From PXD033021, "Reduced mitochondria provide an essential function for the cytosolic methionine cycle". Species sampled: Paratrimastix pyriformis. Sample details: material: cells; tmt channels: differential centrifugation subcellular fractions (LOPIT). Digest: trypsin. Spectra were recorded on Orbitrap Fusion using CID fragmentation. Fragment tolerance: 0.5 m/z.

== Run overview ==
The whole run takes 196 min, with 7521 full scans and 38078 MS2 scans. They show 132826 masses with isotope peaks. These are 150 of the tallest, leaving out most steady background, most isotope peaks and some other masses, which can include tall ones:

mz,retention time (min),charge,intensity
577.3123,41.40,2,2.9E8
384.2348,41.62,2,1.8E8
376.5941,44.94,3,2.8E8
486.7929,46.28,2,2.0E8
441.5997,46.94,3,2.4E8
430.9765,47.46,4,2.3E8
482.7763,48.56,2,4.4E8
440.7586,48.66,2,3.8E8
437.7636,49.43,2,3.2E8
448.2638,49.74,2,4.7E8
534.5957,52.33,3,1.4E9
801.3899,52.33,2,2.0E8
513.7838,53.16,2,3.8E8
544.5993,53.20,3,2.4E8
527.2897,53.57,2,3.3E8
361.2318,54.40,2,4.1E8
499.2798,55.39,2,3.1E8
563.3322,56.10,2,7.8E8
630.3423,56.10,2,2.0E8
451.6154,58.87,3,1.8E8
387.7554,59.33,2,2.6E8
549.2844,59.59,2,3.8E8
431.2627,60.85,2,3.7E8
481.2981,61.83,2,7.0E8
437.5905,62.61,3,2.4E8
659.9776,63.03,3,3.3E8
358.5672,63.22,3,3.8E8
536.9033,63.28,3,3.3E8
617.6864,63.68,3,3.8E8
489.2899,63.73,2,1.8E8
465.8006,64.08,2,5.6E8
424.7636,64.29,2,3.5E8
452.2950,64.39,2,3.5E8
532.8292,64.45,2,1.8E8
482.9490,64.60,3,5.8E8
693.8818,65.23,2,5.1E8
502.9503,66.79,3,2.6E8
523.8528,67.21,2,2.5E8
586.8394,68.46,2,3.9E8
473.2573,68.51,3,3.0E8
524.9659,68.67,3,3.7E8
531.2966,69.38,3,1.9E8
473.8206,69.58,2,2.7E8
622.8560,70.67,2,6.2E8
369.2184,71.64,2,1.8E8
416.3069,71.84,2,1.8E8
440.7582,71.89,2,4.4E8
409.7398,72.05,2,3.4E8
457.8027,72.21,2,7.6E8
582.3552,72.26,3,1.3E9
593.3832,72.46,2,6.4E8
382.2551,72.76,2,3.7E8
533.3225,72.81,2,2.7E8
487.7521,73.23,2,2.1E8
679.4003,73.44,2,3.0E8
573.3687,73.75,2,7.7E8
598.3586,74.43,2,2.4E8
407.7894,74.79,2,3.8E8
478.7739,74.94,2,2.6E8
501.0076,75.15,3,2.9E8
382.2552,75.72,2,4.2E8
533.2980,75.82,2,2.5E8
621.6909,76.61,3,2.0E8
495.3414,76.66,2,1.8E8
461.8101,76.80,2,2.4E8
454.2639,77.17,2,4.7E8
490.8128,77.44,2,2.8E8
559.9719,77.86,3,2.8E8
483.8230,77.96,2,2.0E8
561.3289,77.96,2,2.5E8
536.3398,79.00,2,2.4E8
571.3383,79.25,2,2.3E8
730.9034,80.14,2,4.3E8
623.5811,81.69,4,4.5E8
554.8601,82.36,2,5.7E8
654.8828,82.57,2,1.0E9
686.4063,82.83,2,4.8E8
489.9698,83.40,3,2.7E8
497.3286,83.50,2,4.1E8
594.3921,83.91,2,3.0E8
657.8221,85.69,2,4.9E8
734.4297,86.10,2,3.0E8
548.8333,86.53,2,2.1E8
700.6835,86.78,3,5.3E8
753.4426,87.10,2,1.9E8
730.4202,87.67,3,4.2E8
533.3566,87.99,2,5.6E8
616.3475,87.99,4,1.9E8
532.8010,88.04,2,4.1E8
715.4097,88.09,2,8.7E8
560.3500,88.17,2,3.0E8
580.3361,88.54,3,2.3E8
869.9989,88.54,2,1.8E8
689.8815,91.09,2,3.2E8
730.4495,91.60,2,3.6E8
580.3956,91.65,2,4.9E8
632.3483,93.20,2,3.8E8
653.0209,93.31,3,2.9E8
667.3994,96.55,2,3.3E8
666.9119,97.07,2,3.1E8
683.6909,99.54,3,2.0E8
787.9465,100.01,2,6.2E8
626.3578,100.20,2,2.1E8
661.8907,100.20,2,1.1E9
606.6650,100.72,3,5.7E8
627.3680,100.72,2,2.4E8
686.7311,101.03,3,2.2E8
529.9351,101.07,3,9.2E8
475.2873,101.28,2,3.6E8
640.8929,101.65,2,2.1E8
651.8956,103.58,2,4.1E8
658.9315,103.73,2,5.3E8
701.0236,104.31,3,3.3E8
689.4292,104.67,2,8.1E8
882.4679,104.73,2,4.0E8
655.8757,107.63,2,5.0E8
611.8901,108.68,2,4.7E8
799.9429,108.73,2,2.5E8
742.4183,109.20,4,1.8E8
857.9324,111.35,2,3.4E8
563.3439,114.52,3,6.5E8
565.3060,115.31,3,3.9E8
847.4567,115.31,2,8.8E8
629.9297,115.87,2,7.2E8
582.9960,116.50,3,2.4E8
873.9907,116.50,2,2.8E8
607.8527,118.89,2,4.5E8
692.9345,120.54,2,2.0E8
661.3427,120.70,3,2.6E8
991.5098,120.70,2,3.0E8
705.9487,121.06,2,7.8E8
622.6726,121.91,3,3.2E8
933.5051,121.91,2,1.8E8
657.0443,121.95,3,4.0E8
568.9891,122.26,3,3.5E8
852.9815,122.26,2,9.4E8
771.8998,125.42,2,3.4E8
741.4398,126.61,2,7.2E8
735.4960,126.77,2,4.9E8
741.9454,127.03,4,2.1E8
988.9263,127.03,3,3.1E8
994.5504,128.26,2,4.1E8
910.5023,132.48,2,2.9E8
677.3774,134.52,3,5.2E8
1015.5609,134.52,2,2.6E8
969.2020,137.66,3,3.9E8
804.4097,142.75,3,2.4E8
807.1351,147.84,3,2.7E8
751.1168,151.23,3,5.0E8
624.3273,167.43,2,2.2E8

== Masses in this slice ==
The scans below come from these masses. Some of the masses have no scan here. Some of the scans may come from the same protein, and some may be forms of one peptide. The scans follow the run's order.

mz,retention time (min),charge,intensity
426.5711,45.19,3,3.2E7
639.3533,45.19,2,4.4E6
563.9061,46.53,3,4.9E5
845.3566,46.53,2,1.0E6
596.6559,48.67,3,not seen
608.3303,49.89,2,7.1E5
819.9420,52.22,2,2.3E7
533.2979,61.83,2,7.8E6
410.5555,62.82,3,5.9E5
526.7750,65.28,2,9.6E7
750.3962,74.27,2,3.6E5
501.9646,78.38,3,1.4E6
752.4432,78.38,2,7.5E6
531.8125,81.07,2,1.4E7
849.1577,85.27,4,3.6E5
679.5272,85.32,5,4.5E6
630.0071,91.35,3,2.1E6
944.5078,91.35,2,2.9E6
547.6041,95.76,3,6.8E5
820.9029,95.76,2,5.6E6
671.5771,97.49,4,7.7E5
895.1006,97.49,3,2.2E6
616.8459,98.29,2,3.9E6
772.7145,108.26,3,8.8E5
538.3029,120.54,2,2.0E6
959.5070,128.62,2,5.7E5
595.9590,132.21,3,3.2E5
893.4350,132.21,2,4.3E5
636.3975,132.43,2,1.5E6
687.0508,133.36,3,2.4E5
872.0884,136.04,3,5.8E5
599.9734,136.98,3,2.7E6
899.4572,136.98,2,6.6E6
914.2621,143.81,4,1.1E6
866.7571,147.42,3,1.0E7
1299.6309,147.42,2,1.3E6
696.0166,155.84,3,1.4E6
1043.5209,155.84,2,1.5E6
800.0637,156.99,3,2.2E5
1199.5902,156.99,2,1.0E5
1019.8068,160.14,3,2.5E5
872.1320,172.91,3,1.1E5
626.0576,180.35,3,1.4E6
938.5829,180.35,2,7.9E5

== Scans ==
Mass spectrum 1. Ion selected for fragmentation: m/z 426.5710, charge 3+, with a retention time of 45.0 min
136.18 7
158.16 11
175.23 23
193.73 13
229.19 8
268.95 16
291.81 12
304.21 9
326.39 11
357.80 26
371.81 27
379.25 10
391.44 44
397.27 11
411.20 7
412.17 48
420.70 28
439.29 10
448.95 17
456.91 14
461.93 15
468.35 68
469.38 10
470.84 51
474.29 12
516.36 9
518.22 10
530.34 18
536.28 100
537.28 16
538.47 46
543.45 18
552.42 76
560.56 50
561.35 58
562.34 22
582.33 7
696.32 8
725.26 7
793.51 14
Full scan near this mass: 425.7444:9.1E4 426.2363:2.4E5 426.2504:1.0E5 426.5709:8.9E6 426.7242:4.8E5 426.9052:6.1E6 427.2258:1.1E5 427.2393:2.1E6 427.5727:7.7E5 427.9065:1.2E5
Ion assignments: 175.23 y1, 439.29 y3, 536.28 y4, 268.95 y4^2, 696.32 y5, 793.51 y6, 397.27 y6^2, 193.73 b1^2, 582.33 b3, 291.81 b3^2, 371.81 b4^2, 470.84 b6^2, 552.42 b7^2, 158.16 y1-17, 468.35 b2-17, 411.20 b5-18^2, 461.93 b6-18^2, 543.45 b7-18^2, 136.18 imm(Y), 469.38 b2-17 13C, 537.28 y4 13C
Candidates, best first:
1. [TMT6plex]-RVPC[Carbamidomethyl]PTYR | very strong
From: Hect e3 ubiquitin (PAPYR_5914, A0ABQ8UIW6)

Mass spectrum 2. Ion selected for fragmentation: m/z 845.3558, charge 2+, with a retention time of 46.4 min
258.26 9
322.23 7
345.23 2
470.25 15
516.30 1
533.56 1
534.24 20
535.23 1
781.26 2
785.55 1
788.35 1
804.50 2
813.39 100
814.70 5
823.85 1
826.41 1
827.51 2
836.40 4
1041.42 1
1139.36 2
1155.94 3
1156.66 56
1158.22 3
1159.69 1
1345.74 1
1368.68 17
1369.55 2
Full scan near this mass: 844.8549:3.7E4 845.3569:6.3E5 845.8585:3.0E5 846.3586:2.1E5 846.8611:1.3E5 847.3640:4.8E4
Ion assignments: 322.23 y2, 534.24 y4, 1156.66 b8, 1368.68 b10, 836.40 precursor-18^2, 535.23 y4 13C, 1369.55 b10 13C
Candidates, best first:
1. [TMT6plex]-DASYC[Carbamidomethyl]SQDPDM[Oxidation]R | strong
From: Hect e3 ubiquitin (PAPYR_5914, A0ABQ8UIW6)

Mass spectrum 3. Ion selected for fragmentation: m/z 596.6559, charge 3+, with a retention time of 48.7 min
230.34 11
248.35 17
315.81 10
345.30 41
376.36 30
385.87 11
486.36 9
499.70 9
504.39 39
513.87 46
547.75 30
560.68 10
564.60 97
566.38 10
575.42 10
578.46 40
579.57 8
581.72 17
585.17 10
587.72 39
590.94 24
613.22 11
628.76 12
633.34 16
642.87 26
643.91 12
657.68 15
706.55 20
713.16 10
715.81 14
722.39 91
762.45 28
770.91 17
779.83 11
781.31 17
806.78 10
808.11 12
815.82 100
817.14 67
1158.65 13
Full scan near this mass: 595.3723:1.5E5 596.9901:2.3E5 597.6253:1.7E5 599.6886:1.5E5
Ion assignments: 376.36 y1, 504.39 y2, 633.34 y3, 762.45 y4, 1158.65 y8, 722.39 y10^2, 345.30 b1, 315.81 b3^2, 513.87 b7^2, 578.46 b8^2, 642.87 b9^2, 486.36 y2-18, 590.94 precursor-18^3
Candidates, best first:
1. [TMT6plex]-DERPAVEEEQK[TMT6plex] | very strong
From: Serine/arginine repetitive matrix protein 2 (PAPYR_1841, A0ABQ8URE0)

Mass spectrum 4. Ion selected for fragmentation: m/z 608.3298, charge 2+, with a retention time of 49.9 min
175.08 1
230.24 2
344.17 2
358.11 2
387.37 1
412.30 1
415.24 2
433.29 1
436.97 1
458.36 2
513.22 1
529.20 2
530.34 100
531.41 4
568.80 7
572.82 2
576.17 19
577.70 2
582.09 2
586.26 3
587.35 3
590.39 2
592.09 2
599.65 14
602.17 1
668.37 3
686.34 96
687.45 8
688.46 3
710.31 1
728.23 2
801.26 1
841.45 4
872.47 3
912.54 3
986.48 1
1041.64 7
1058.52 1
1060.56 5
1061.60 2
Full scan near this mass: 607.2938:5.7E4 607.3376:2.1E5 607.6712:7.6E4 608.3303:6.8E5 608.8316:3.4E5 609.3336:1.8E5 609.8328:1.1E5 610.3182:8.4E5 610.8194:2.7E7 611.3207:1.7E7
Ion assignments: 175.08 y1, 686.34 y6, 872.47 y8, 344.17 b1, 415.24 b2, 530.34 b3, 841.45 b6, 912.54 b7, 1041.64 b8, 668.37 y6-18, 513.22 b3-17, 599.65 precursor-18^2, 531.41 b3 13C, 687.45 y6 13C
Candidates, best first:
1. [TMT6plex]-NADPTIAER | very strong
From: Uncharacterized protein (PAPYR_6597, A0ABQ8UKG7)

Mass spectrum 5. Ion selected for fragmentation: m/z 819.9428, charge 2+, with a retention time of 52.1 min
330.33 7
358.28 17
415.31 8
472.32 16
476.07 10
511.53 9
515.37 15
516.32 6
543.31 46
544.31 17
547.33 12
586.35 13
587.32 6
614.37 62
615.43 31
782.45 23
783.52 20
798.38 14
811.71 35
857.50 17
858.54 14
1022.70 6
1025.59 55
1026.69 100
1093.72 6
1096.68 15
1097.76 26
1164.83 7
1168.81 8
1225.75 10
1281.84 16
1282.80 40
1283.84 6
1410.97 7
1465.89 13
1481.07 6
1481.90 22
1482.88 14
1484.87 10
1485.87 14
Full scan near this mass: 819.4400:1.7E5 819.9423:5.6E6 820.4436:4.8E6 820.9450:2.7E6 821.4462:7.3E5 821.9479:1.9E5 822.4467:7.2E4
Ion assignments: none made
Candidates, best first: no confident match

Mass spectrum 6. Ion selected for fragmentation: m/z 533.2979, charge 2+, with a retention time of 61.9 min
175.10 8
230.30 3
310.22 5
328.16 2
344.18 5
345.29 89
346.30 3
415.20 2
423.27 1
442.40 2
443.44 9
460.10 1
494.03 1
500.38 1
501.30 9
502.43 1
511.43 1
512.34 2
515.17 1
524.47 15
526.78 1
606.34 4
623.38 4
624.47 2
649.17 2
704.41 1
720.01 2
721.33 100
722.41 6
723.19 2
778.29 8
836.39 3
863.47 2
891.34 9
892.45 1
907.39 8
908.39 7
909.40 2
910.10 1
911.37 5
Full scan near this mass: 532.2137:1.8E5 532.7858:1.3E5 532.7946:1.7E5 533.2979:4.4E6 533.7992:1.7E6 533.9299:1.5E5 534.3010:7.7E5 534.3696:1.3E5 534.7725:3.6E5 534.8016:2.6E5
Ion assignments: 175.10 y1, 345.29 y3, 623.38 y5, 344.18 b1, 443.44 b2, 721.33 b4, 778.29 b5, 891.34 b6, 863.47 a6, 524.47 precursor-18^2, 624.47 y5 13C, 892.45 b6 13C
Candidates, best first:
1. [TMT6plex]-NVYDGIR | very strong
From: Ion-transporting P-type ATPase (PAPYR_5948, A0ABQ8UIY2)

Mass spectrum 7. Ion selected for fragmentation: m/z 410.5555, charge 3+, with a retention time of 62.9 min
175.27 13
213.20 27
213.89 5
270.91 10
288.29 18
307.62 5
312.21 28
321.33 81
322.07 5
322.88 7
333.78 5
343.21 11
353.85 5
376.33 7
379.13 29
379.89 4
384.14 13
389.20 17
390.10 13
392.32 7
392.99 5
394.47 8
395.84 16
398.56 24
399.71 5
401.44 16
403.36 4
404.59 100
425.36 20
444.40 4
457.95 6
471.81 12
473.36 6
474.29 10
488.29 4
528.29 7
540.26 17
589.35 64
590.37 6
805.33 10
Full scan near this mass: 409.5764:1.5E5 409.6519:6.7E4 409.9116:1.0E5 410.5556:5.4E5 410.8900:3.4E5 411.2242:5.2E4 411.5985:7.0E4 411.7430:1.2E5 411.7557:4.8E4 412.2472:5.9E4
Ion assignments: 175.27 y1, 288.29 y2, 425.36 y3, 213.20 y3^2, 540.26 y4, 270.91 y4^2, 321.33 y5^2, 379.13 y6^2, 444.40 y7^2, 343.21 b1, 474.29 b2, 589.35 b3, 805.33 b5, 403.36 b5^2, 471.81 b6^2, 528.29 b7^2, 312.21 y5-18^2, 404.59 precursor-18^3, 590.37 b3 13C
Candidates, best first:
1. [TMT6plex]-IMDTDHLR | very strong
From: a variant or close relative of Uncharacterized protein (PAPYR_6597, A0ABQ8UKG7)

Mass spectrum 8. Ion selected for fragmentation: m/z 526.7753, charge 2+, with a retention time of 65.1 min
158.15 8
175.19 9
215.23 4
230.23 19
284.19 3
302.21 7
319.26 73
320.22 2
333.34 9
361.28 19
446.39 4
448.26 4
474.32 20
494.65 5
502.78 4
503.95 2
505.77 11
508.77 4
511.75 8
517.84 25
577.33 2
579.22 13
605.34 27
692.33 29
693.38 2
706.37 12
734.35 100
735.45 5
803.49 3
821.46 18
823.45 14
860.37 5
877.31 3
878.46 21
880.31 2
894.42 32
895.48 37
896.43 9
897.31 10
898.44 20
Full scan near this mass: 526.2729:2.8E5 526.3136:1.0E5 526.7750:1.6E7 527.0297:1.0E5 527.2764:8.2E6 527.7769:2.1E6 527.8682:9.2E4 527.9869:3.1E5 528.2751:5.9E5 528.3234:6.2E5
Ion assignments: 175.19 y1, 319.26 y3, 448.26 y4, 579.22 y5, 692.33 y6, 361.28 b1, 474.32 b2, 605.34 b3, 734.35 b4, 821.46 b5, 878.46 b6, 158.15 y1-17, 215.23 y2-17, 302.21 y3-17, 803.49 b5-18, 860.37 b6-18, 333.34 a1, 446.39 a2, 577.33 a3, 706.37 a4, 517.84 precursor-18^2, 693.38 y6 13C, 735.45 b4 13C
Candidates, best first:
1. [TMT6plex]-MLMESGR | very strong
From: Hect e3 ubiquitin (PAPYR_5914, A0ABQ8UIW6)

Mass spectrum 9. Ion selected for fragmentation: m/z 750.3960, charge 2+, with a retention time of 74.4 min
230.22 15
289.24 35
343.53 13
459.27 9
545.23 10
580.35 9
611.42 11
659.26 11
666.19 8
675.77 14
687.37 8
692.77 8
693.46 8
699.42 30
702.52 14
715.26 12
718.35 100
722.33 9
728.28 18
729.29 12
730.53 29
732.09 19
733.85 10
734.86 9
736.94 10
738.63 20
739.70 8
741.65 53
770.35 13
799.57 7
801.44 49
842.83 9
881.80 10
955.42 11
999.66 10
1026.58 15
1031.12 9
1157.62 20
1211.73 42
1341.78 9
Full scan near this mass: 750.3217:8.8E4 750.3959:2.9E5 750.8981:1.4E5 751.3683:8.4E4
Ion assignments: 289.24 y3, 699.42 y7, 770.35 y8, 955.42 y10, 1026.58 y11, 1157.62 y12, 343.53 b1, 545.23 b3, 659.26 b4, 730.53 b5, 801.44 b6, 999.66 b8, 1211.73 b10, 702.52 a5, 741.65 precursor-18^2
Candidates, best first:
1. [TMT6plex]-LMANAAPTPDGGR | very strong
From: Uncharacterized protein (PAPYR_8451, A0ABQ8UD11)

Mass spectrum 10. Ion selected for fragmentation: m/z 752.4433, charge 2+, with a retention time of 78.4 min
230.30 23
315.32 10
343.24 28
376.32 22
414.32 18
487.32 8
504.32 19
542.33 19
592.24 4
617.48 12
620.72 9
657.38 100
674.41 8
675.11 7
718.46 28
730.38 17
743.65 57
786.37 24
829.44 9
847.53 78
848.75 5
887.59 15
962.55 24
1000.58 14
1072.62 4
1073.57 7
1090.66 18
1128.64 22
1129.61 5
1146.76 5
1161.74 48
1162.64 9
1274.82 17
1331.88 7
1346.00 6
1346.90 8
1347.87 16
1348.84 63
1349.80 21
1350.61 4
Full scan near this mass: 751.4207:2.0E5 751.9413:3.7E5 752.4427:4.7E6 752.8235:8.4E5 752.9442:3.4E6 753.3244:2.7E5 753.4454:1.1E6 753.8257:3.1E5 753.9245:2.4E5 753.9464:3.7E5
Ion assignments: 376.32 y1, 504.32 y2, 617.48 y3, 718.46 y4, 847.53 y5, 962.55 y6, 1090.66 y7, 1161.74 y8, 343.24 b1, 414.32 b2, 542.33 b3, 657.38 b4, 786.37 b5, 887.59 b6, 1000.58 b7, 1128.64 b8, 487.32 y2-17, 829.44 y5-18, 1072.62 y7-18, 1073.57 y7-17, 315.32 a1, 743.65 precursor-18^2, 1129.61 b8 13C, 1162.64 y8 13C
Candidates, best first:
1. [TMT6plex]-LAQDETLQK[TMT6plex] | very strong
From: 26S proteasome non-ATPase regulatory subunit 12 (PAPYR_10374, A0ABQ8U633)

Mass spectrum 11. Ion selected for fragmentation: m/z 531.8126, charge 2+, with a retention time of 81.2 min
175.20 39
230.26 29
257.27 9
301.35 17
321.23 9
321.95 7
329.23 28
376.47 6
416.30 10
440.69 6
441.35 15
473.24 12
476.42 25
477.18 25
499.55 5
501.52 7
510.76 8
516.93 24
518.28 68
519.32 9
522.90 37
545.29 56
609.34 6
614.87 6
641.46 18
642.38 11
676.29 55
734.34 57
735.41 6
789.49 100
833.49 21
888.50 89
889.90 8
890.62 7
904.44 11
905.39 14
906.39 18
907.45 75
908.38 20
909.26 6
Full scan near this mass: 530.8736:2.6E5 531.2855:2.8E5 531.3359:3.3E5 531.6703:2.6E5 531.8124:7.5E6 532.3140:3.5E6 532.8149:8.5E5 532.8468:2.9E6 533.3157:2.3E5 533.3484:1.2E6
Ion assignments: 175.20 y1, 518.28 y4, 734.34 y6, 329.23 b1, 416.30 b2, 545.29 b3, 676.29 b4, 789.49 b5, 888.50 b6, 301.35 a1, 522.90 precursor-18^2, 519.32 y4 13C, 735.41 y6 13C
Candidates, best first:
1. [TMT6plex]-VSEMLVR | very strong
From: Proteasome subunit alpha type-3 (PAPYR_10612, A0ABQ8U9T7)

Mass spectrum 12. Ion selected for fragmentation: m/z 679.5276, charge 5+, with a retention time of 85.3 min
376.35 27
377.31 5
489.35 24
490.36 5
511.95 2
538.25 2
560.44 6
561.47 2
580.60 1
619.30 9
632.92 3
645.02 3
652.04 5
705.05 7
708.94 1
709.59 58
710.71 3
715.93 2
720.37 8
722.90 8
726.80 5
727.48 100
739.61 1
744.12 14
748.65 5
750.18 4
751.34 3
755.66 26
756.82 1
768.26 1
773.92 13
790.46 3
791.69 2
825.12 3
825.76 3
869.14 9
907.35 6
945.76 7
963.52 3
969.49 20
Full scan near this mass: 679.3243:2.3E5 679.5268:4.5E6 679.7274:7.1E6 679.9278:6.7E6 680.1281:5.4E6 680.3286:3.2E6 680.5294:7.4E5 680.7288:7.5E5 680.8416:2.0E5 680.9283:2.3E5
Ion assignments: 376.35 y1, 489.35 y2, 560.44 y3, 790.46 y5, 511.95 b7^2, 773.92 b18^3, 869.14 b21^3, 969.49 b24^3, 377.31 y1 13C, 490.36 y2 13C, 561.47 y3 13C
Candidates, best first:
1. [TMT6plex]-VLPHSVC[Carbamidomethyl]PYTDGAHEHEC[Carbamidomethyl]PGMDDALK[TMT6plex] | strong
From: Hect e3 ubiquitin (PAPYR_5914, A0ABQ8UIW6)

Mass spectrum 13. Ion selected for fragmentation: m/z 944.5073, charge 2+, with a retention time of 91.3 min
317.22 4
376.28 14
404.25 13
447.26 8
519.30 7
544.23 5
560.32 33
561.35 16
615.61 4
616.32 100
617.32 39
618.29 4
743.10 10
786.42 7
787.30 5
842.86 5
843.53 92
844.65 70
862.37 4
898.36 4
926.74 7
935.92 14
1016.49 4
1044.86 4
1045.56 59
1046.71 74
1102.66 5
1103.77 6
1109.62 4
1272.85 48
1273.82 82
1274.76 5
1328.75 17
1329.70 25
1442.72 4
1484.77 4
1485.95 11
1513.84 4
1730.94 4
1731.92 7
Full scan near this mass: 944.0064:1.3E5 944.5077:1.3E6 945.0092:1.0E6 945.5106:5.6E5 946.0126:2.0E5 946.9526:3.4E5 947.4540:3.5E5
Ion assignments: 447.26 y2, 560.32 y3, 843.53 y6, 1102.66 y9, 1272.85 y11, 743.10 y13^2, 317.22 b1, 404.25 b2, 616.32 b4, 786.42 b6, 1045.56 b9, 1328.75 b12, 376.28 y1 or a2, 561.35 y3 13C, 617.32 b4 13C, 787.30 b6 13C
Candidates, best first:
1. [TMT6plex]-SSPN[Deamidated]GISGDPADIAK[TMT6plex] | very strong
From: Ion-transporting P-type ATPase (PAPYR_5948, A0ABQ8UIY2)

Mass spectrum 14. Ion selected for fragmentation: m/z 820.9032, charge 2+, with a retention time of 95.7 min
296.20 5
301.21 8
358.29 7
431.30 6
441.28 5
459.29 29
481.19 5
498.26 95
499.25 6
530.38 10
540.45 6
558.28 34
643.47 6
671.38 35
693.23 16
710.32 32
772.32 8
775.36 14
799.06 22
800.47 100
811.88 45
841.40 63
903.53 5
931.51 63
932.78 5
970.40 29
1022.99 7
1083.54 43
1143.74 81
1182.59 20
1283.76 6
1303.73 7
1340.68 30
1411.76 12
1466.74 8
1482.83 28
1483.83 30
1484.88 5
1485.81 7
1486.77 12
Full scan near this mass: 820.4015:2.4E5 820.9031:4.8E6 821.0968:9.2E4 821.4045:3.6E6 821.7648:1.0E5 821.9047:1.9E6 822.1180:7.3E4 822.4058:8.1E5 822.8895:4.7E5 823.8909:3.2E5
Ion assignments: 498.26 y3, 710.32 y5, 841.40 y6, 970.40 y7, 1083.54 y8, 1182.59 y9, 1283.76 y10, 1340.68 y11, 301.21 b1, 358.29 b2, 459.29 b3, 558.28 b4, 671.38 b5, 800.47 b6, 931.51 b7, 1143.74 b9, 1303.73 b10, 1466.74 b11, 481.19 y3-17, 693.23 y5-17, 441.28 b3-18, 540.45 b4-18, 431.30 a3, 530.38 a4, 643.47 a5, 903.53 a7, 811.88 precursor-18^2, 499.25 y3 13C
Candidates, best first:
1. [TMT6plex]-AGTVIEMPDC[Carbamidomethyl]YR | very strong
From: Ion-transporting P-type ATPase (PAPYR_5948, A0ABQ8UIY2)

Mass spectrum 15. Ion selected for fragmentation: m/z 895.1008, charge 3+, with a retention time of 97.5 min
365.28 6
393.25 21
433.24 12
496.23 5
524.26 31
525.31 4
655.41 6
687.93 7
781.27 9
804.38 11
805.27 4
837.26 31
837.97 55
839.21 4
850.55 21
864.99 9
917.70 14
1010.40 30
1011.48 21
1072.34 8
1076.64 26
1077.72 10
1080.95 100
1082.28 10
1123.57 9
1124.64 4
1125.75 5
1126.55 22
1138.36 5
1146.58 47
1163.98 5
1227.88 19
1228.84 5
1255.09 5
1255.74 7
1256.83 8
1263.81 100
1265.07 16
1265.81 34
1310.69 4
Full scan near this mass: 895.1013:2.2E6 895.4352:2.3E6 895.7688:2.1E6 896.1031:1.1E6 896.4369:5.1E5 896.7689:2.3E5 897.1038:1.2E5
Ion assignments: 433.24 y2, 850.55 y5, 1076.64 y7, 687.93 y10^2, 837.26 y12^2, 1080.95 y16^2, 393.25 b1, 524.26 b2, 1010.40 b6, 1123.57 b7, 655.41 b8^2, 804.38 b11^2, 917.70 b13^2, 365.28 a1, 496.23 a2, 781.27 b4 or y11^2, 525.31 b2 13C, 1011.48 b6 13C, 1077.72 y7 13C, 1124.64 b7 13C
Candidates, best first:
1. [TMT6plex]-YMPC[Carbamidomethyl]NDLWAARPEC[Carbamidomethyl]QEGK[TMT6plex] | very strong
From: Hect e3 ubiquitin (PAPYR_5914, A0ABQ8UIW6)

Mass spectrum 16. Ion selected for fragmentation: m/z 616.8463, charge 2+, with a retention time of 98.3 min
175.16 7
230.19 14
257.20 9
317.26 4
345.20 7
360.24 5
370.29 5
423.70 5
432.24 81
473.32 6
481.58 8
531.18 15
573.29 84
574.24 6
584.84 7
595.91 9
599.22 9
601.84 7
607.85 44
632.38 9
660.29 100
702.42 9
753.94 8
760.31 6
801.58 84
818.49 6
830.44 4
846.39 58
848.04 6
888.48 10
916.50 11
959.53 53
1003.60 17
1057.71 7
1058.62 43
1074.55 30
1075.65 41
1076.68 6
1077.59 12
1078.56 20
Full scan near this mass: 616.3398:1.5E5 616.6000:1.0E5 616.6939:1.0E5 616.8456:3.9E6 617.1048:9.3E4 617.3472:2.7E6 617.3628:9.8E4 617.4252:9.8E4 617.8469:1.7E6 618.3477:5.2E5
Ion assignments: 175.16 y1, 573.29 y4, 702.42 y5, 801.58 y6, 916.50 y7, 317.26 b1, 432.24 b2, 531.18 b3, 660.29 b4, 846.39 b5, 959.53 b6, 1058.62 b7, 257.20 y2-17, 370.29 y3-17, 632.38 a4, 818.49 a5, 607.85 precursor-18^2, 574.24 y4 13C
Candidates, best first:
1. [TMT6plex]-SDVEWIVR | very strong
From: Hect e3 ubiquitin (PAPYR_5914, A0ABQ8UIW6)

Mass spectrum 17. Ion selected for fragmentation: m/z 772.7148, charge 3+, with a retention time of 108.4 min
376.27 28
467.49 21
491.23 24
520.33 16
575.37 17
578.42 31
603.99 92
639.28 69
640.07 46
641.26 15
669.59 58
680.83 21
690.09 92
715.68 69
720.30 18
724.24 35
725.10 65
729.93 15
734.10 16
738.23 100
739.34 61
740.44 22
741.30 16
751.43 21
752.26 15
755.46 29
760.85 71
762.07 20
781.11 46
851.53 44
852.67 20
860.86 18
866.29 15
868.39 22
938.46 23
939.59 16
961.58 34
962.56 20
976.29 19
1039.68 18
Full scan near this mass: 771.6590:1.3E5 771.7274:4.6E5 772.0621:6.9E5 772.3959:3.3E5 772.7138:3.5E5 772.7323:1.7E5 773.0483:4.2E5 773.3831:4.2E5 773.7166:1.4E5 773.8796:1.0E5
Ion assignments: 376.27 y1, 491.23 y2, 578.42 y3, 738.23 y4, 851.53 y5, 938.46 y6, 1039.68 y7, 520.33 y7^2, 961.58 b6, 603.99 b9^2, 639.28 b10^2, 690.09 b11^2, 720.30 y4-18, 680.83 b11-18^2, 781.11 b13-18^2, 860.86 b14-18^2, 575.37 b8^2 or y9-18^2, 739.34 y4 13C, 852.67 y5 13C, 939.59 y6 13C, 962.56 b6 13C
Candidates, best first:
1. [TMT6plex]-LESC[Carbamidomethyl]EIMGGATSIC[Carbamidomethyl]SDK[TMT6plex] | very strong
From: Ion-transporting P-type ATPase (PAPYR_5948, A0ABQ8UIY2)

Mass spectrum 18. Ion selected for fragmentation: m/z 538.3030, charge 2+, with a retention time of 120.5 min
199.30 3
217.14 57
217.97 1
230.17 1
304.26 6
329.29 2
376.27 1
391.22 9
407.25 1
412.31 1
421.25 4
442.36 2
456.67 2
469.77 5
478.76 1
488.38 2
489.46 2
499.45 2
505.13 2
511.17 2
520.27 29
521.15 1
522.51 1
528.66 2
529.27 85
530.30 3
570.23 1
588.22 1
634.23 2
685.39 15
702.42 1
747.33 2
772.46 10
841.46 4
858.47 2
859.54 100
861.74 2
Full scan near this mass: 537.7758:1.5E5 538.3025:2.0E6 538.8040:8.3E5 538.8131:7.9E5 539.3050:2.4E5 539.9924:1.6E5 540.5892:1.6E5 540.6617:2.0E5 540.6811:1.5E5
Ion assignments: 217.14 y2, 304.26 y3, 391.22 y4, 329.29 b1, 685.39 b4, 772.46 b5, 859.54 b6, 841.46 b6-18, 529.27 precursor-18^2
Candidates, best first:
1. [TMT6plex]-VLGWSSPT | very strong
From: Hect e3 ubiquitin (PAPYR_5914, A0ABQ8UIW6)

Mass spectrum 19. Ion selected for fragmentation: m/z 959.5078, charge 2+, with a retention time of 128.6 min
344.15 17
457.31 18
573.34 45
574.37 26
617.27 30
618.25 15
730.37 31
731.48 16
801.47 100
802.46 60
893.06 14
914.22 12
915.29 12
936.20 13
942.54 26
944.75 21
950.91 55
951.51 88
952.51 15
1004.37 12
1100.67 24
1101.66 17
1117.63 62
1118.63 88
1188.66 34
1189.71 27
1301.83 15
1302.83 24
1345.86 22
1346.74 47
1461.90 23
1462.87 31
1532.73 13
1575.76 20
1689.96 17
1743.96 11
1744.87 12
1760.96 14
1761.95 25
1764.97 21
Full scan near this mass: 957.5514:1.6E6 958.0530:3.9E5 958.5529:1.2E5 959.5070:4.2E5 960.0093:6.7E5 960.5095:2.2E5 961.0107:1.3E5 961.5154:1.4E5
Ion assignments: 573.34 y4, 1117.63 y9, 1188.66 y10, 1301.83 y11, 1461.90 y12, 344.15 b1, 457.31 b2, 617.27 b3, 730.37 b4, 1743.96 b13, 801.47 y6 or b5, 1100.67 b8-17 or y9-17, 950.91 precursor-18^2, 618.25 b3 13C, 1189.71 y10 13C, 1744.87 b13 13C
Candidates, best first:
1. [TMT6plex]-NLC[Carbamidomethyl]LANSDVEWIVR | very strong
From: Hect e3 ubiquitin (PAPYR_5914, A0ABQ8UIW6)

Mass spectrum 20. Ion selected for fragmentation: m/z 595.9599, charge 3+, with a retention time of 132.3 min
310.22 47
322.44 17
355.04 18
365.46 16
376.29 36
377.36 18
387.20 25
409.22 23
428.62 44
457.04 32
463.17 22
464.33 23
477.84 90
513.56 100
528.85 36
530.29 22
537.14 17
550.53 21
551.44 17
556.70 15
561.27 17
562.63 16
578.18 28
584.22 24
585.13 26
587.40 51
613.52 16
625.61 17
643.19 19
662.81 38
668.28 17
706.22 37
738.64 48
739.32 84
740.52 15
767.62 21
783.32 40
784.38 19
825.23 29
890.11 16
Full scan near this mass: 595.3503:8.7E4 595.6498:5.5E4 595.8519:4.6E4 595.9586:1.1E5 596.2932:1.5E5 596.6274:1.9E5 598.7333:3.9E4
Ion assignments: 310.22 y3, 409.22 y4, 537.14 y5, 668.28 y6, 783.32 y7, 528.85 y9^2, 530.29 b2, 625.61 b8^2, 739.32 b10^2, 767.62 b11^2, 784.38 y7 13C
Candidates, best first:
1. [TMT6plex]-NWLSC[Carbamidomethyl]IDMQVGPH | very strong
From: Hect e3 ubiquitin (PAPYR_5914, A0ABQ8UIW6)

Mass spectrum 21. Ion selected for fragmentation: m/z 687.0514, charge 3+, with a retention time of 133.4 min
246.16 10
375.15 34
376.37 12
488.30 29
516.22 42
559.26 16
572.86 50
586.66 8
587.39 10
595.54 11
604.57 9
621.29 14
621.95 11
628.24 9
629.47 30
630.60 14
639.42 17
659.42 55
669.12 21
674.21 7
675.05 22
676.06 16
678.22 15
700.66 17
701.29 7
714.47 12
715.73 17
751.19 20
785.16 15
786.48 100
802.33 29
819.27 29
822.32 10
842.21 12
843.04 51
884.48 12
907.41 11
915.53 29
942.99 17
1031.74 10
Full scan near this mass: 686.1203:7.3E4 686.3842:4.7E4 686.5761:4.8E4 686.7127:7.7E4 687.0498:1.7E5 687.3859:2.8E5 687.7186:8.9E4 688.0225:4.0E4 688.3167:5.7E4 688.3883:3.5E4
Ion assignments: 246.16 y2, 375.15 y3, 488.30 y4, 559.26 y5, 802.33 y7, 915.53 y8, 701.29 y12^2, 659.42 b4, 884.48 b6, 516.22 b7^2, 572.86 b8^2, 629.47 b9^2, 751.19 b11^2, 786.48 b12^2, 843.04 b13^2, 907.41 b14^2, 942.99 b15^2
Candidates, best first:
1. [TMT6plex]-TTQVPQFILDQAIEAR | very strong
From: DExH-box ATP-dependent RNA helicase DExH7 (PAPYR_6124, A0ABQ8UID4)

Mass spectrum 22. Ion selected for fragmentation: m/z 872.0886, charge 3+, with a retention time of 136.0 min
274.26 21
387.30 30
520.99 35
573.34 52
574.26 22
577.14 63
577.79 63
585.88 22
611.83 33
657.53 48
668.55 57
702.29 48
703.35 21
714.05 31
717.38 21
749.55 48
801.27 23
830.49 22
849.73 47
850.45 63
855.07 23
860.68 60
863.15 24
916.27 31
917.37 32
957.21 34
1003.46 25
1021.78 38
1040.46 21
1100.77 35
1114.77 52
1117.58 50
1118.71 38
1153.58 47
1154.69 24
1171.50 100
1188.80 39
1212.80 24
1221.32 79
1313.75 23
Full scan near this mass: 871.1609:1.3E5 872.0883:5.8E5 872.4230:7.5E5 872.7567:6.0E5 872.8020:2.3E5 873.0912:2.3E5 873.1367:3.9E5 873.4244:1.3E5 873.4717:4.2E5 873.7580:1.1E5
Against scan 19, this peptide measures about 696.24 Da heavier. The peaks in common include that scan's y4, y9 and y10. Shifted by that mass: scan 19's b1 to 1040.46 (b7 here), b2 to 1153.58 (b8 here), b3 to 1313.75 (b9 here).
Ion assignments: 274.26 y2, 387.30 y3, 573.34 y4, 702.29 y5, 801.27 y6, 916.27 y7, 1003.46 y8, 1117.58 y9, 1188.80 y10, 1040.46 b7, 1153.58 b8, 1313.75 b9, 714.05 b10^2, 749.55 b11^2, 849.73 b13^2, 957.21 b15^2, 1021.78 b16^2, 1114.77 b17^2, 1171.50 b18^2, 585.88 y10-18^2, 574.26 y4 13C, 703.35 y5 13C, 1118.71 y9 13C, 1154.69 b8 13C
Candidates, best first:
1. [TMT6plex]-AEAYDM[Oxidation]NLC[Carbamidomethyl]LANSDVEWIVR | very strong
From: Hect e3 ubiquitin (PAPYR_5914, A0ABQ8UIW6)

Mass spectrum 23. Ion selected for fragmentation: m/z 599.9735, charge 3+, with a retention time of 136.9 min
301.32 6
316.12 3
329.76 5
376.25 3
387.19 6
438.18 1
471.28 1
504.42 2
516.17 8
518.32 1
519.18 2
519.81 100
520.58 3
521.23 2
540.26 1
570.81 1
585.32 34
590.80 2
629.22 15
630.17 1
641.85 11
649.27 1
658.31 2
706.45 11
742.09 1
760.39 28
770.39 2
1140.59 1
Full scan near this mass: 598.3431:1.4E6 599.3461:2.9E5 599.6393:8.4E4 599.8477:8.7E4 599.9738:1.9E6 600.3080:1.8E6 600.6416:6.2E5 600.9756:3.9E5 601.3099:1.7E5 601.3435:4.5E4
Ion assignments: 376.25 y1, 504.42 y2, 301.32 y3^2, 329.76 y4^2, 519.81 y7^2, 585.32 y8^2, 641.85 y9^2, 706.45 y10^2, 770.39 y12^2, 316.12 b3, 387.19 b4, 516.17 b5, 629.22 b6, 760.39 b7, 1140.59 b10, 630.17 b6 13C
Candidates, best first:
1. [Acetyl]-SEGAELMPPWGPQK[TMT6plex] | very strong
From: Hect e3 ubiquitin (PAPYR_5914, A0ABQ8UIW6)

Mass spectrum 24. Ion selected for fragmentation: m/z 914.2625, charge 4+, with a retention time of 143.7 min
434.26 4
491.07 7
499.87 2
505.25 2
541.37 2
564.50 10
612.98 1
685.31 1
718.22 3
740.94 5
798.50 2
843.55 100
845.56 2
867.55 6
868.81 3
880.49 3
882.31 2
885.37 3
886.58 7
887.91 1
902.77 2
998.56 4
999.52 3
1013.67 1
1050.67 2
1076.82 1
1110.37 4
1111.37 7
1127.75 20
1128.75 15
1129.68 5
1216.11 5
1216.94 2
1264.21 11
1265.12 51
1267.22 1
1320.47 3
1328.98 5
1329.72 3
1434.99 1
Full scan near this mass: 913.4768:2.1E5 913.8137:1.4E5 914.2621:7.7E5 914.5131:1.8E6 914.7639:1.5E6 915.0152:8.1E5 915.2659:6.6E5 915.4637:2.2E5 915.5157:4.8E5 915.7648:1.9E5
Ion assignments: none made
Candidates, best first: no confident match

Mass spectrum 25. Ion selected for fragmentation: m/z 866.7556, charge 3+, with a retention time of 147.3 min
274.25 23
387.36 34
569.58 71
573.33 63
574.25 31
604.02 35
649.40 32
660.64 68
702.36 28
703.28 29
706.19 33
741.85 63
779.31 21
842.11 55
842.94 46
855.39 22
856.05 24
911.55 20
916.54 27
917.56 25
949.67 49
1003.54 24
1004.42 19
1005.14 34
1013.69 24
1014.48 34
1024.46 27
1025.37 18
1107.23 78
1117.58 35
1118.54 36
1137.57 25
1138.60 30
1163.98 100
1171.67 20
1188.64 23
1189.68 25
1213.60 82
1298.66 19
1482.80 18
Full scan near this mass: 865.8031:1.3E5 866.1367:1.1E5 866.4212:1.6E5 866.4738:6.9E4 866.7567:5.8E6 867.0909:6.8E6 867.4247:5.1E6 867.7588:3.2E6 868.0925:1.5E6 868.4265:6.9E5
Against scan 22, this peptide measures about 16.00 Da lighter. The peaks in common include that scan's y2, y3, y4, y5, y7, y8, y9 and y10. Moved by the same mass, divided by the ion's charge: that scan's b7 to 1024.46, b8 to 1137.57, b10^2 to 706.19, b11^2 to 741.85, b13^2 to 842.11.
Ion assignments: 274.25 y2, 387.36 y3, 573.33 y4, 702.36 y5, 916.54 y7, 1003.54 y8, 1117.58 y9, 1188.64 y10, 779.31 b5, 1024.46 b7, 1137.57 b8, 649.40 b9^2, 706.19 b10^2, 741.85 b11^2, 842.11 b13^2, 1013.69 b16^2, 1171.67 y10-17, 574.25 y4 13C, 1004.42 y8 13C, 1025.37 b7 13C
Candidates, best first:
1. [TMT6plex]-AEAYDMNLC[Carbamidomethyl]LANSDVEWIVR | very strong
From: Hect e3 ubiquitin (PAPYR_5914, A0ABQ8UIW6)

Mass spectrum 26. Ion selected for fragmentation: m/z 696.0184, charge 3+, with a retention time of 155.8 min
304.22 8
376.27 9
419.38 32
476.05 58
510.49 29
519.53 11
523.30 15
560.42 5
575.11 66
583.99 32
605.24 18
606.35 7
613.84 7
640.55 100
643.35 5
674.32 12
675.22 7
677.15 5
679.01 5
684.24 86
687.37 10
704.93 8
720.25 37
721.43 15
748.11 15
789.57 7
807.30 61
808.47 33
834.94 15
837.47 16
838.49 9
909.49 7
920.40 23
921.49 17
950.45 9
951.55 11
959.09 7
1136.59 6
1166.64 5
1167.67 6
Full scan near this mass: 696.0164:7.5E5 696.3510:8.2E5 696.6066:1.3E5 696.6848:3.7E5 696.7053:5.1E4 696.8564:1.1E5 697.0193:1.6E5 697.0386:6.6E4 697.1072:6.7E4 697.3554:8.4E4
Ion assignments: 304.22 y2, 605.24 y4, 720.25 y5, 807.30 y6, 920.40 y7, 1136.59 y9, 674.32 b4, 837.47 b5, 950.45 b6, 519.53 b7^2, 1166.64 b8, 583.99 b8^2, 640.55 b9^2, 684.24 b10^2, 510.49 b7-18^2, 575.11 b8-18^2, 419.38 b5^2 or y3, 606.35 y4 13C, 675.22 b4 13C, 721.43 y5 13C, 808.47 y6 13C, 838.49 b5 13C, 921.49 y7 13C
Candidates, best first:
1. [TMT6plex]-SLPFYLSEISDWDER | very strong
From: Hect e3 ubiquitin (PAPYR_5914, A0ABQ8UIW6)

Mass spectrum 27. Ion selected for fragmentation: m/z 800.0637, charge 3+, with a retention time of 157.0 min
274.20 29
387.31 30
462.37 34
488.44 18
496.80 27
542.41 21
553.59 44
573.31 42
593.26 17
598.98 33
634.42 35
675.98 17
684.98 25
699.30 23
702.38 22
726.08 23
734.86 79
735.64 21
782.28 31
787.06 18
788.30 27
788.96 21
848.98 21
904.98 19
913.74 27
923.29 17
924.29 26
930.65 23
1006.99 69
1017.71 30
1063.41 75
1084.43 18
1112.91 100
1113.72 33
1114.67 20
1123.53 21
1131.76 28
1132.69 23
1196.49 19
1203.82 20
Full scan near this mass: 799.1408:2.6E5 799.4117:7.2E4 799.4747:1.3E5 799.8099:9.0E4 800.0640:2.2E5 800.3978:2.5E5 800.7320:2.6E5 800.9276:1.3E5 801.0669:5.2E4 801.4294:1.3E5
Ion assignments: 274.20 y2, 387.31 y3, 573.31 y4, 702.38 y5, 930.65 y7, 1017.71 y8, 1131.76 y9, 923.29 b6, 462.37 b6^2, 542.41 b7^2, 1196.49 b8, 598.98 b8^2, 634.42 b9^2, 734.86 b11^2, 848.98 b13^2, 913.74 b14^2, 1063.41 b16^2, 1112.91 b17^2, 726.08 b11-18^2, 1132.69 y9 13C
Candidates, best first:
1. [TMT6plex]-GYDMNLC[Carbamidomethyl]LANSDLEWLVR | very strong
From: a variant or close relative of Hect e3 ubiquitin (PAPYR_5914, A0ABQ8UIW6)

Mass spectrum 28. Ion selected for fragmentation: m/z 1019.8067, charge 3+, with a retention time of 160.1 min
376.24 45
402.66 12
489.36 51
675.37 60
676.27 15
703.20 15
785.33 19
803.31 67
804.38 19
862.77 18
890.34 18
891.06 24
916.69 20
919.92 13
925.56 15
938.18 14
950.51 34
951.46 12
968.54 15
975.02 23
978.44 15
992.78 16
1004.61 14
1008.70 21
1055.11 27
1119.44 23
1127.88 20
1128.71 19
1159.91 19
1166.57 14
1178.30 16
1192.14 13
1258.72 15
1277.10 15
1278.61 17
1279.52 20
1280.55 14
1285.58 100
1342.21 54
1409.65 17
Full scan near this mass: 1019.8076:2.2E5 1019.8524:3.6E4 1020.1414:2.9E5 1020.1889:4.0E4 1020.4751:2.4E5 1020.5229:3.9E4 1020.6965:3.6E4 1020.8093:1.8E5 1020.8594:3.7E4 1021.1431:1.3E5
Ion assignments: 376.24 y1, 489.36 y2, 675.37 y3, 916.69 y5, 1159.91 y8, 890.34 y14^2, 968.54 y16^2, 803.31 b7, 950.51 b8, 1278.61 b12, 1409.65 b13, 978.44 b19^2, 1192.14 b23^2, 785.33 b7-18, 1127.88 b22^2 or y19^2, 676.27 y3 13C, 804.38 b7 13C, 951.46 b8 13C
Candidates, best first:
1. DIGIC[Carbamidomethyl]DEFGDGVMDGSTEGGEIQWLK[TMT6plex] | strong
From: Hect e3 ubiquitin (PAPYR_5914, A0ABQ8UIW6)

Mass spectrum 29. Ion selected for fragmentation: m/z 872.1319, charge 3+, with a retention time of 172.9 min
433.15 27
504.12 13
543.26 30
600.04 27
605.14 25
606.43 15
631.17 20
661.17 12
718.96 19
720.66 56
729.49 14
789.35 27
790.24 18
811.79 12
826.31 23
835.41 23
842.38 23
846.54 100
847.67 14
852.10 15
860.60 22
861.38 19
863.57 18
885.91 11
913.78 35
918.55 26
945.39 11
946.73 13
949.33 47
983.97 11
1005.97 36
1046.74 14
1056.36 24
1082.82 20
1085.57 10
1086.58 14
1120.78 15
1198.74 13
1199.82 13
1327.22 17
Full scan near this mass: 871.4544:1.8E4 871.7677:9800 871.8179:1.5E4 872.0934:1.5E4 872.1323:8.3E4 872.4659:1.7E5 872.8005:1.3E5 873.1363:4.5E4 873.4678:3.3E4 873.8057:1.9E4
Ion assignments: 433.15 y3, 504.12 y4, 605.14 y5, 789.35 y7, 846.54 y8, 945.39 y9, 729.49 b5, 842.38 b6, 1085.57 b8, 543.26 b8^2, 1198.74 b9, 720.66 b11^2, 835.41 b13^2, 913.78 b15^2, 949.33 b16^2, 1005.97 b17^2, 1056.36 b18^2, 1082.82 b19-18^2, 847.67 y8 13C
Candidates, best first:
1. [TMT6plex]-EAADILNELQIETVGALTAEER | very strong
From: 26S proteasome non-ATPase regulatory subunit 12 (PAPYR_10374, A0ABQ8U633)

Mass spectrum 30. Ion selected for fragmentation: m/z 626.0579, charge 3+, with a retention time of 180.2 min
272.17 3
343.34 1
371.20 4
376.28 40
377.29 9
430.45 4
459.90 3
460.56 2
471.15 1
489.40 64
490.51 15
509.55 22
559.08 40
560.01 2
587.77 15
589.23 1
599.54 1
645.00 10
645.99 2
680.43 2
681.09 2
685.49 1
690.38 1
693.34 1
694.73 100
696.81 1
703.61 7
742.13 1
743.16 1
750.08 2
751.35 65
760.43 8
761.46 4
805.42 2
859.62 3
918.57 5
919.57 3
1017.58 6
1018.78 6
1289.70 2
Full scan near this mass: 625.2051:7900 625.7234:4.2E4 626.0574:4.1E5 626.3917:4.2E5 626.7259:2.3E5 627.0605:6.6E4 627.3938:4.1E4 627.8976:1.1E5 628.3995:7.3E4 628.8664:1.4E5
Ion assignments: 376.28 y1, 489.40 y2, 703.61 y4, 760.43 y5, 859.62 y6, 272.17 b3^2, 805.42 b5, 918.57 b6, 459.90 b6^2, 1017.58 b7, 509.55 b7^2, 559.08 b8^2, 587.77 b9^2, 645.00 b10^2, 694.73 b11^2, 751.35 b12^2, 377.29 y1 13C, 490.51 y2 13C, 761.46 y5 13C, 919.57 b6 13C
Candidates, best first:
1. [TMT6plex]-ISIFDLVVGDVIK[TMT6plex] | very strong
From: Ion-transporting P-type ATPase (PAPYR_5948, A0ABQ8UIY2)

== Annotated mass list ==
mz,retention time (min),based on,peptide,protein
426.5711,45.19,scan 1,[TMT6plex]-RVPC[Carbamidomethyl]PTYR,Hect e3 ubiquitin (A0ABQ8UIW6)
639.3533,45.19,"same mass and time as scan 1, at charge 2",[TMT6plex]-RVPC[Carbamidomethyl]PTYR,Hect e3 ubiquitin (A0ABQ8UIW6)
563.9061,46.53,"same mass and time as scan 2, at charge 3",[TMT6plex]-DASYC[Carbamidomethyl]SQDPDM[Oxidation]R,Hect e3 ubiquitin (A0ABQ8UIW6)
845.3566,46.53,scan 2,[TMT6plex]-DASYC[Carbamidomethyl]SQDPDM[Oxidation]R,Hect e3 ubiquitin (A0ABQ8UIW6)
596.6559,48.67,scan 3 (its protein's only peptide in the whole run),[TMT6plex]-DERPAVEEEQK[TMT6plex],Serine/arginine repetitive matrix protein 2 (A0ABQ8URE0) (rests on one peptide)
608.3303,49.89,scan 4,[TMT6plex]-NADPTIAER,Uncharacterized protein (A0ABQ8UKG7)
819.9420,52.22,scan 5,unknown,-
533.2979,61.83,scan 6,[TMT6plex]-NVYDGIR,Ion-transporting P-type ATPase (A0ABQ8UIY2)
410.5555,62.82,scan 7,[TMT6plex]-IMDTDHLR,a variant or close relative of Uncharacterized protein (A0ABQ8UKG7)
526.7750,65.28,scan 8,[TMT6plex]-MLMESGR,Hect e3 ubiquitin (A0ABQ8UIW6)
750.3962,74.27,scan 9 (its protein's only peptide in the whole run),[TMT6plex]-LMANAAPTPDGGR,Uncharacterized protein (A0ABQ8UD11) (rests on one peptide)
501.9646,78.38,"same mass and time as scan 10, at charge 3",[TMT6plex]-LAQDETLQK[TMT6plex],26S proteasome non-ATPase regulatory subunit 12 (A0ABQ8U633)
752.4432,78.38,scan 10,[TMT6plex]-LAQDETLQK[TMT6plex],26S proteasome non-ATPase regulatory subunit 12 (A0ABQ8U633)
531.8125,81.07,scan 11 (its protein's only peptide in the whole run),[TMT6plex]-VSEMLVR,Proteasome subunit alpha type-3 (A0ABQ8U9T7) (rests on one peptide)
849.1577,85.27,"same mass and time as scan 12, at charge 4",[TMT6plex]-VLPHSVC[Carbamidomethyl]PYTDGAHEHEC[Carbamidomethyl]PGMDDALK[TMT6plex],Hect e3 ubiquitin (A0ABQ8UIW6)
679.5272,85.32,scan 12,[TMT6plex]-VLPHSVC[Carbamidomethyl]PYTDGAHEHEC[Carbamidomethyl]PGMDDALK[TMT6plex],Hect e3 ubiquitin (A0ABQ8UIW6)
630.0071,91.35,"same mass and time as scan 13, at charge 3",[TMT6plex]-SSPN[Deamidated]GISGDPADIAK[TMT6plex],Ion-transporting P-type ATPase (A0ABQ8UIY2)
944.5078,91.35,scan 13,[TMT6plex]-SSPN[Deamidated]GISGDPADIAK[TMT6plex],Ion-transporting P-type ATPase (A0ABQ8UIY2)
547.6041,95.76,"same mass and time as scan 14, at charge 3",[TMT6plex]-AGTVIEMPDC[Carbamidomethyl]YR,Ion-transporting P-type ATPase (A0ABQ8UIY2)
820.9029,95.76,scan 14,[TMT6plex]-AGTVIEMPDC[Carbamidomethyl]YR,Ion-transporting P-type ATPase (A0ABQ8UIY2)
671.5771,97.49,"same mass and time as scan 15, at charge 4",[TMT6plex]-YMPC[Carbamidomethyl]NDLWAARPEC[Carbamidomethyl]QEGK[TMT6plex],Hect e3 ubiquitin (A0ABQ8UIW6)
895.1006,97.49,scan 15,[TMT6plex]-YMPC[Carbamidomethyl]NDLWAARPEC[Carbamidomethyl]QEGK[TMT6plex],Hect e3 ubiquitin (A0ABQ8UIW6)
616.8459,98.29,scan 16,[TMT6plex]-SDVEWIVR,Hect e3 ubiquitin (A0ABQ8UIW6)
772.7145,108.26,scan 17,[TMT6plex]-LESC[Carbamidomethyl]EIMGGATSIC[Carbamidomethyl]SDK[TMT6plex],Ion-transporting P-type ATPase (A0ABQ8UIY2)
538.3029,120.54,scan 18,[TMT6plex]-VLGWSSPT,Hect e3 ubiquitin (A0ABQ8UIW6)
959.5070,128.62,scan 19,[TMT6plex]-NLC[Carbamidomethyl]LANSDVEWIVR,Hect e3 ubiquitin (A0ABQ8UIW6)
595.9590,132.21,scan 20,[TMT6plex]-NWLSC[Carbamidomethyl]IDMQVGPH,Hect e3 ubiquitin (A0ABQ8UIW6)
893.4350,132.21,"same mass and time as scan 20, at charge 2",[TMT6plex]-NWLSC[Carbamidomethyl]IDMQVGPH,Hect e3 ubiquitin (A0ABQ8UIW6)
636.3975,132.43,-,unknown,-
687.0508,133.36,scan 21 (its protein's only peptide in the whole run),[TMT6plex]-TTQVPQFILDQAIEAR,DExH-box ATP-dependent RNA helicase DExH7 (A0ABQ8UID4) (rests on one peptide)
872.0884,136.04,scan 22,[TMT6plex]-AEAYDM[Oxidation]NLC[Carbamidomethyl]LANSDVEWIVR,Hect e3 ubiquitin (A0ABQ8UIW6)
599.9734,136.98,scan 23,[Acetyl]-SEGAELMPPWGPQK[TMT6plex],Hect e3 ubiquitin (A0ABQ8UIW6)
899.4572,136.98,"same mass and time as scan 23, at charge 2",[Acetyl]-SEGAELMPPWGPQK[TMT6plex],Hect e3 ubiquitin (A0ABQ8UIW6)
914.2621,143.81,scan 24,unknown,-
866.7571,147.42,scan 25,[TMT6plex]-AEAYDMNLC[Carbamidomethyl]LANSDVEWIVR,Hect e3 ubiquitin (A0ABQ8UIW6)
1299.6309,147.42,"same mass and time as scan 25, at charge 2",[TMT6plex]-AEAYDMNLC[Carbamidomethyl]LANSDVEWIVR,Hect e3 ubiquitin (A0ABQ8UIW6)
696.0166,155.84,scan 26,[TMT6plex]-SLPFYLSEISDWDER,Hect e3 ubiquitin (A0ABQ8UIW6)
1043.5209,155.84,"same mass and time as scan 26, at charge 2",[TMT6plex]-SLPFYLSEISDWDER,Hect e3 ubiquitin (A0ABQ8UIW6)
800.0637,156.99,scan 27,[TMT6plex]-GYDMNLC[Carbamidomethyl]LANSDLEWLVR,a variant or close relative of Hect e3 ubiquitin (A0ABQ8UIW6)
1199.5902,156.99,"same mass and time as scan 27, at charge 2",[TMT6plex]-GYDMNLC[Carbamidomethyl]LANSDLEWLVR,a variant or close relative of Hect e3 ubiquitin (A0ABQ8UIW6)
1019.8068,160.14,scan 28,DIGIC[Carbamidomethyl]DEFGDGVMDGSTEGGEIQWLK[TMT6plex],Hect e3 ubiquitin (A0ABQ8UIW6)
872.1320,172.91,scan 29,[TMT6plex]-EAADILNELQIETVGALTAEER,26S proteasome non-ATPase regulatory subunit 12 (A0ABQ8U633)
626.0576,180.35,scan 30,[TMT6plex]-ISIFDLVVGDVIK[TMT6plex],Ion-transporting P-type ATPase (A0ABQ8UIY2)
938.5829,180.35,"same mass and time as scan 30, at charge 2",[TMT6plex]-ISIFDLVVGDVIK[TMT6plex],Ion-transporting P-type ATPase (A0ABQ8UIY2)

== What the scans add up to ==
- Scans 1, 2, 8, 12, 15, 16, 18, 19, 20, 22, 23, 25, 26, 27 and 28: 14 peptides of Hect e3 ubiquitin (PAPYR_5914, A0ABQ8UIW6) or of its close relatives.
- Scans 4 and 7: 2 peptides of Uncharacterized protein (PAPYR_6597, A0ABQ8UKG7) or of its close relatives.
- Scans 6, 13, 14, 17 and 30: 5 peptides of Ion-transporting P-type ATPase (PAPYR_5948, A0ABQ8UIY2). These scans cover residues 69-83, 191-203, 377-393, 573-584 and 872-878 of its 1211 residues.
- Scans 10 and 29: 2 peptides of 26S proteasome non-ATPase regulatory subunit 12 (PAPYR_10374, A0ABQ8U633). These scans cover residues 130-151 and 298-306 of its 487 residues.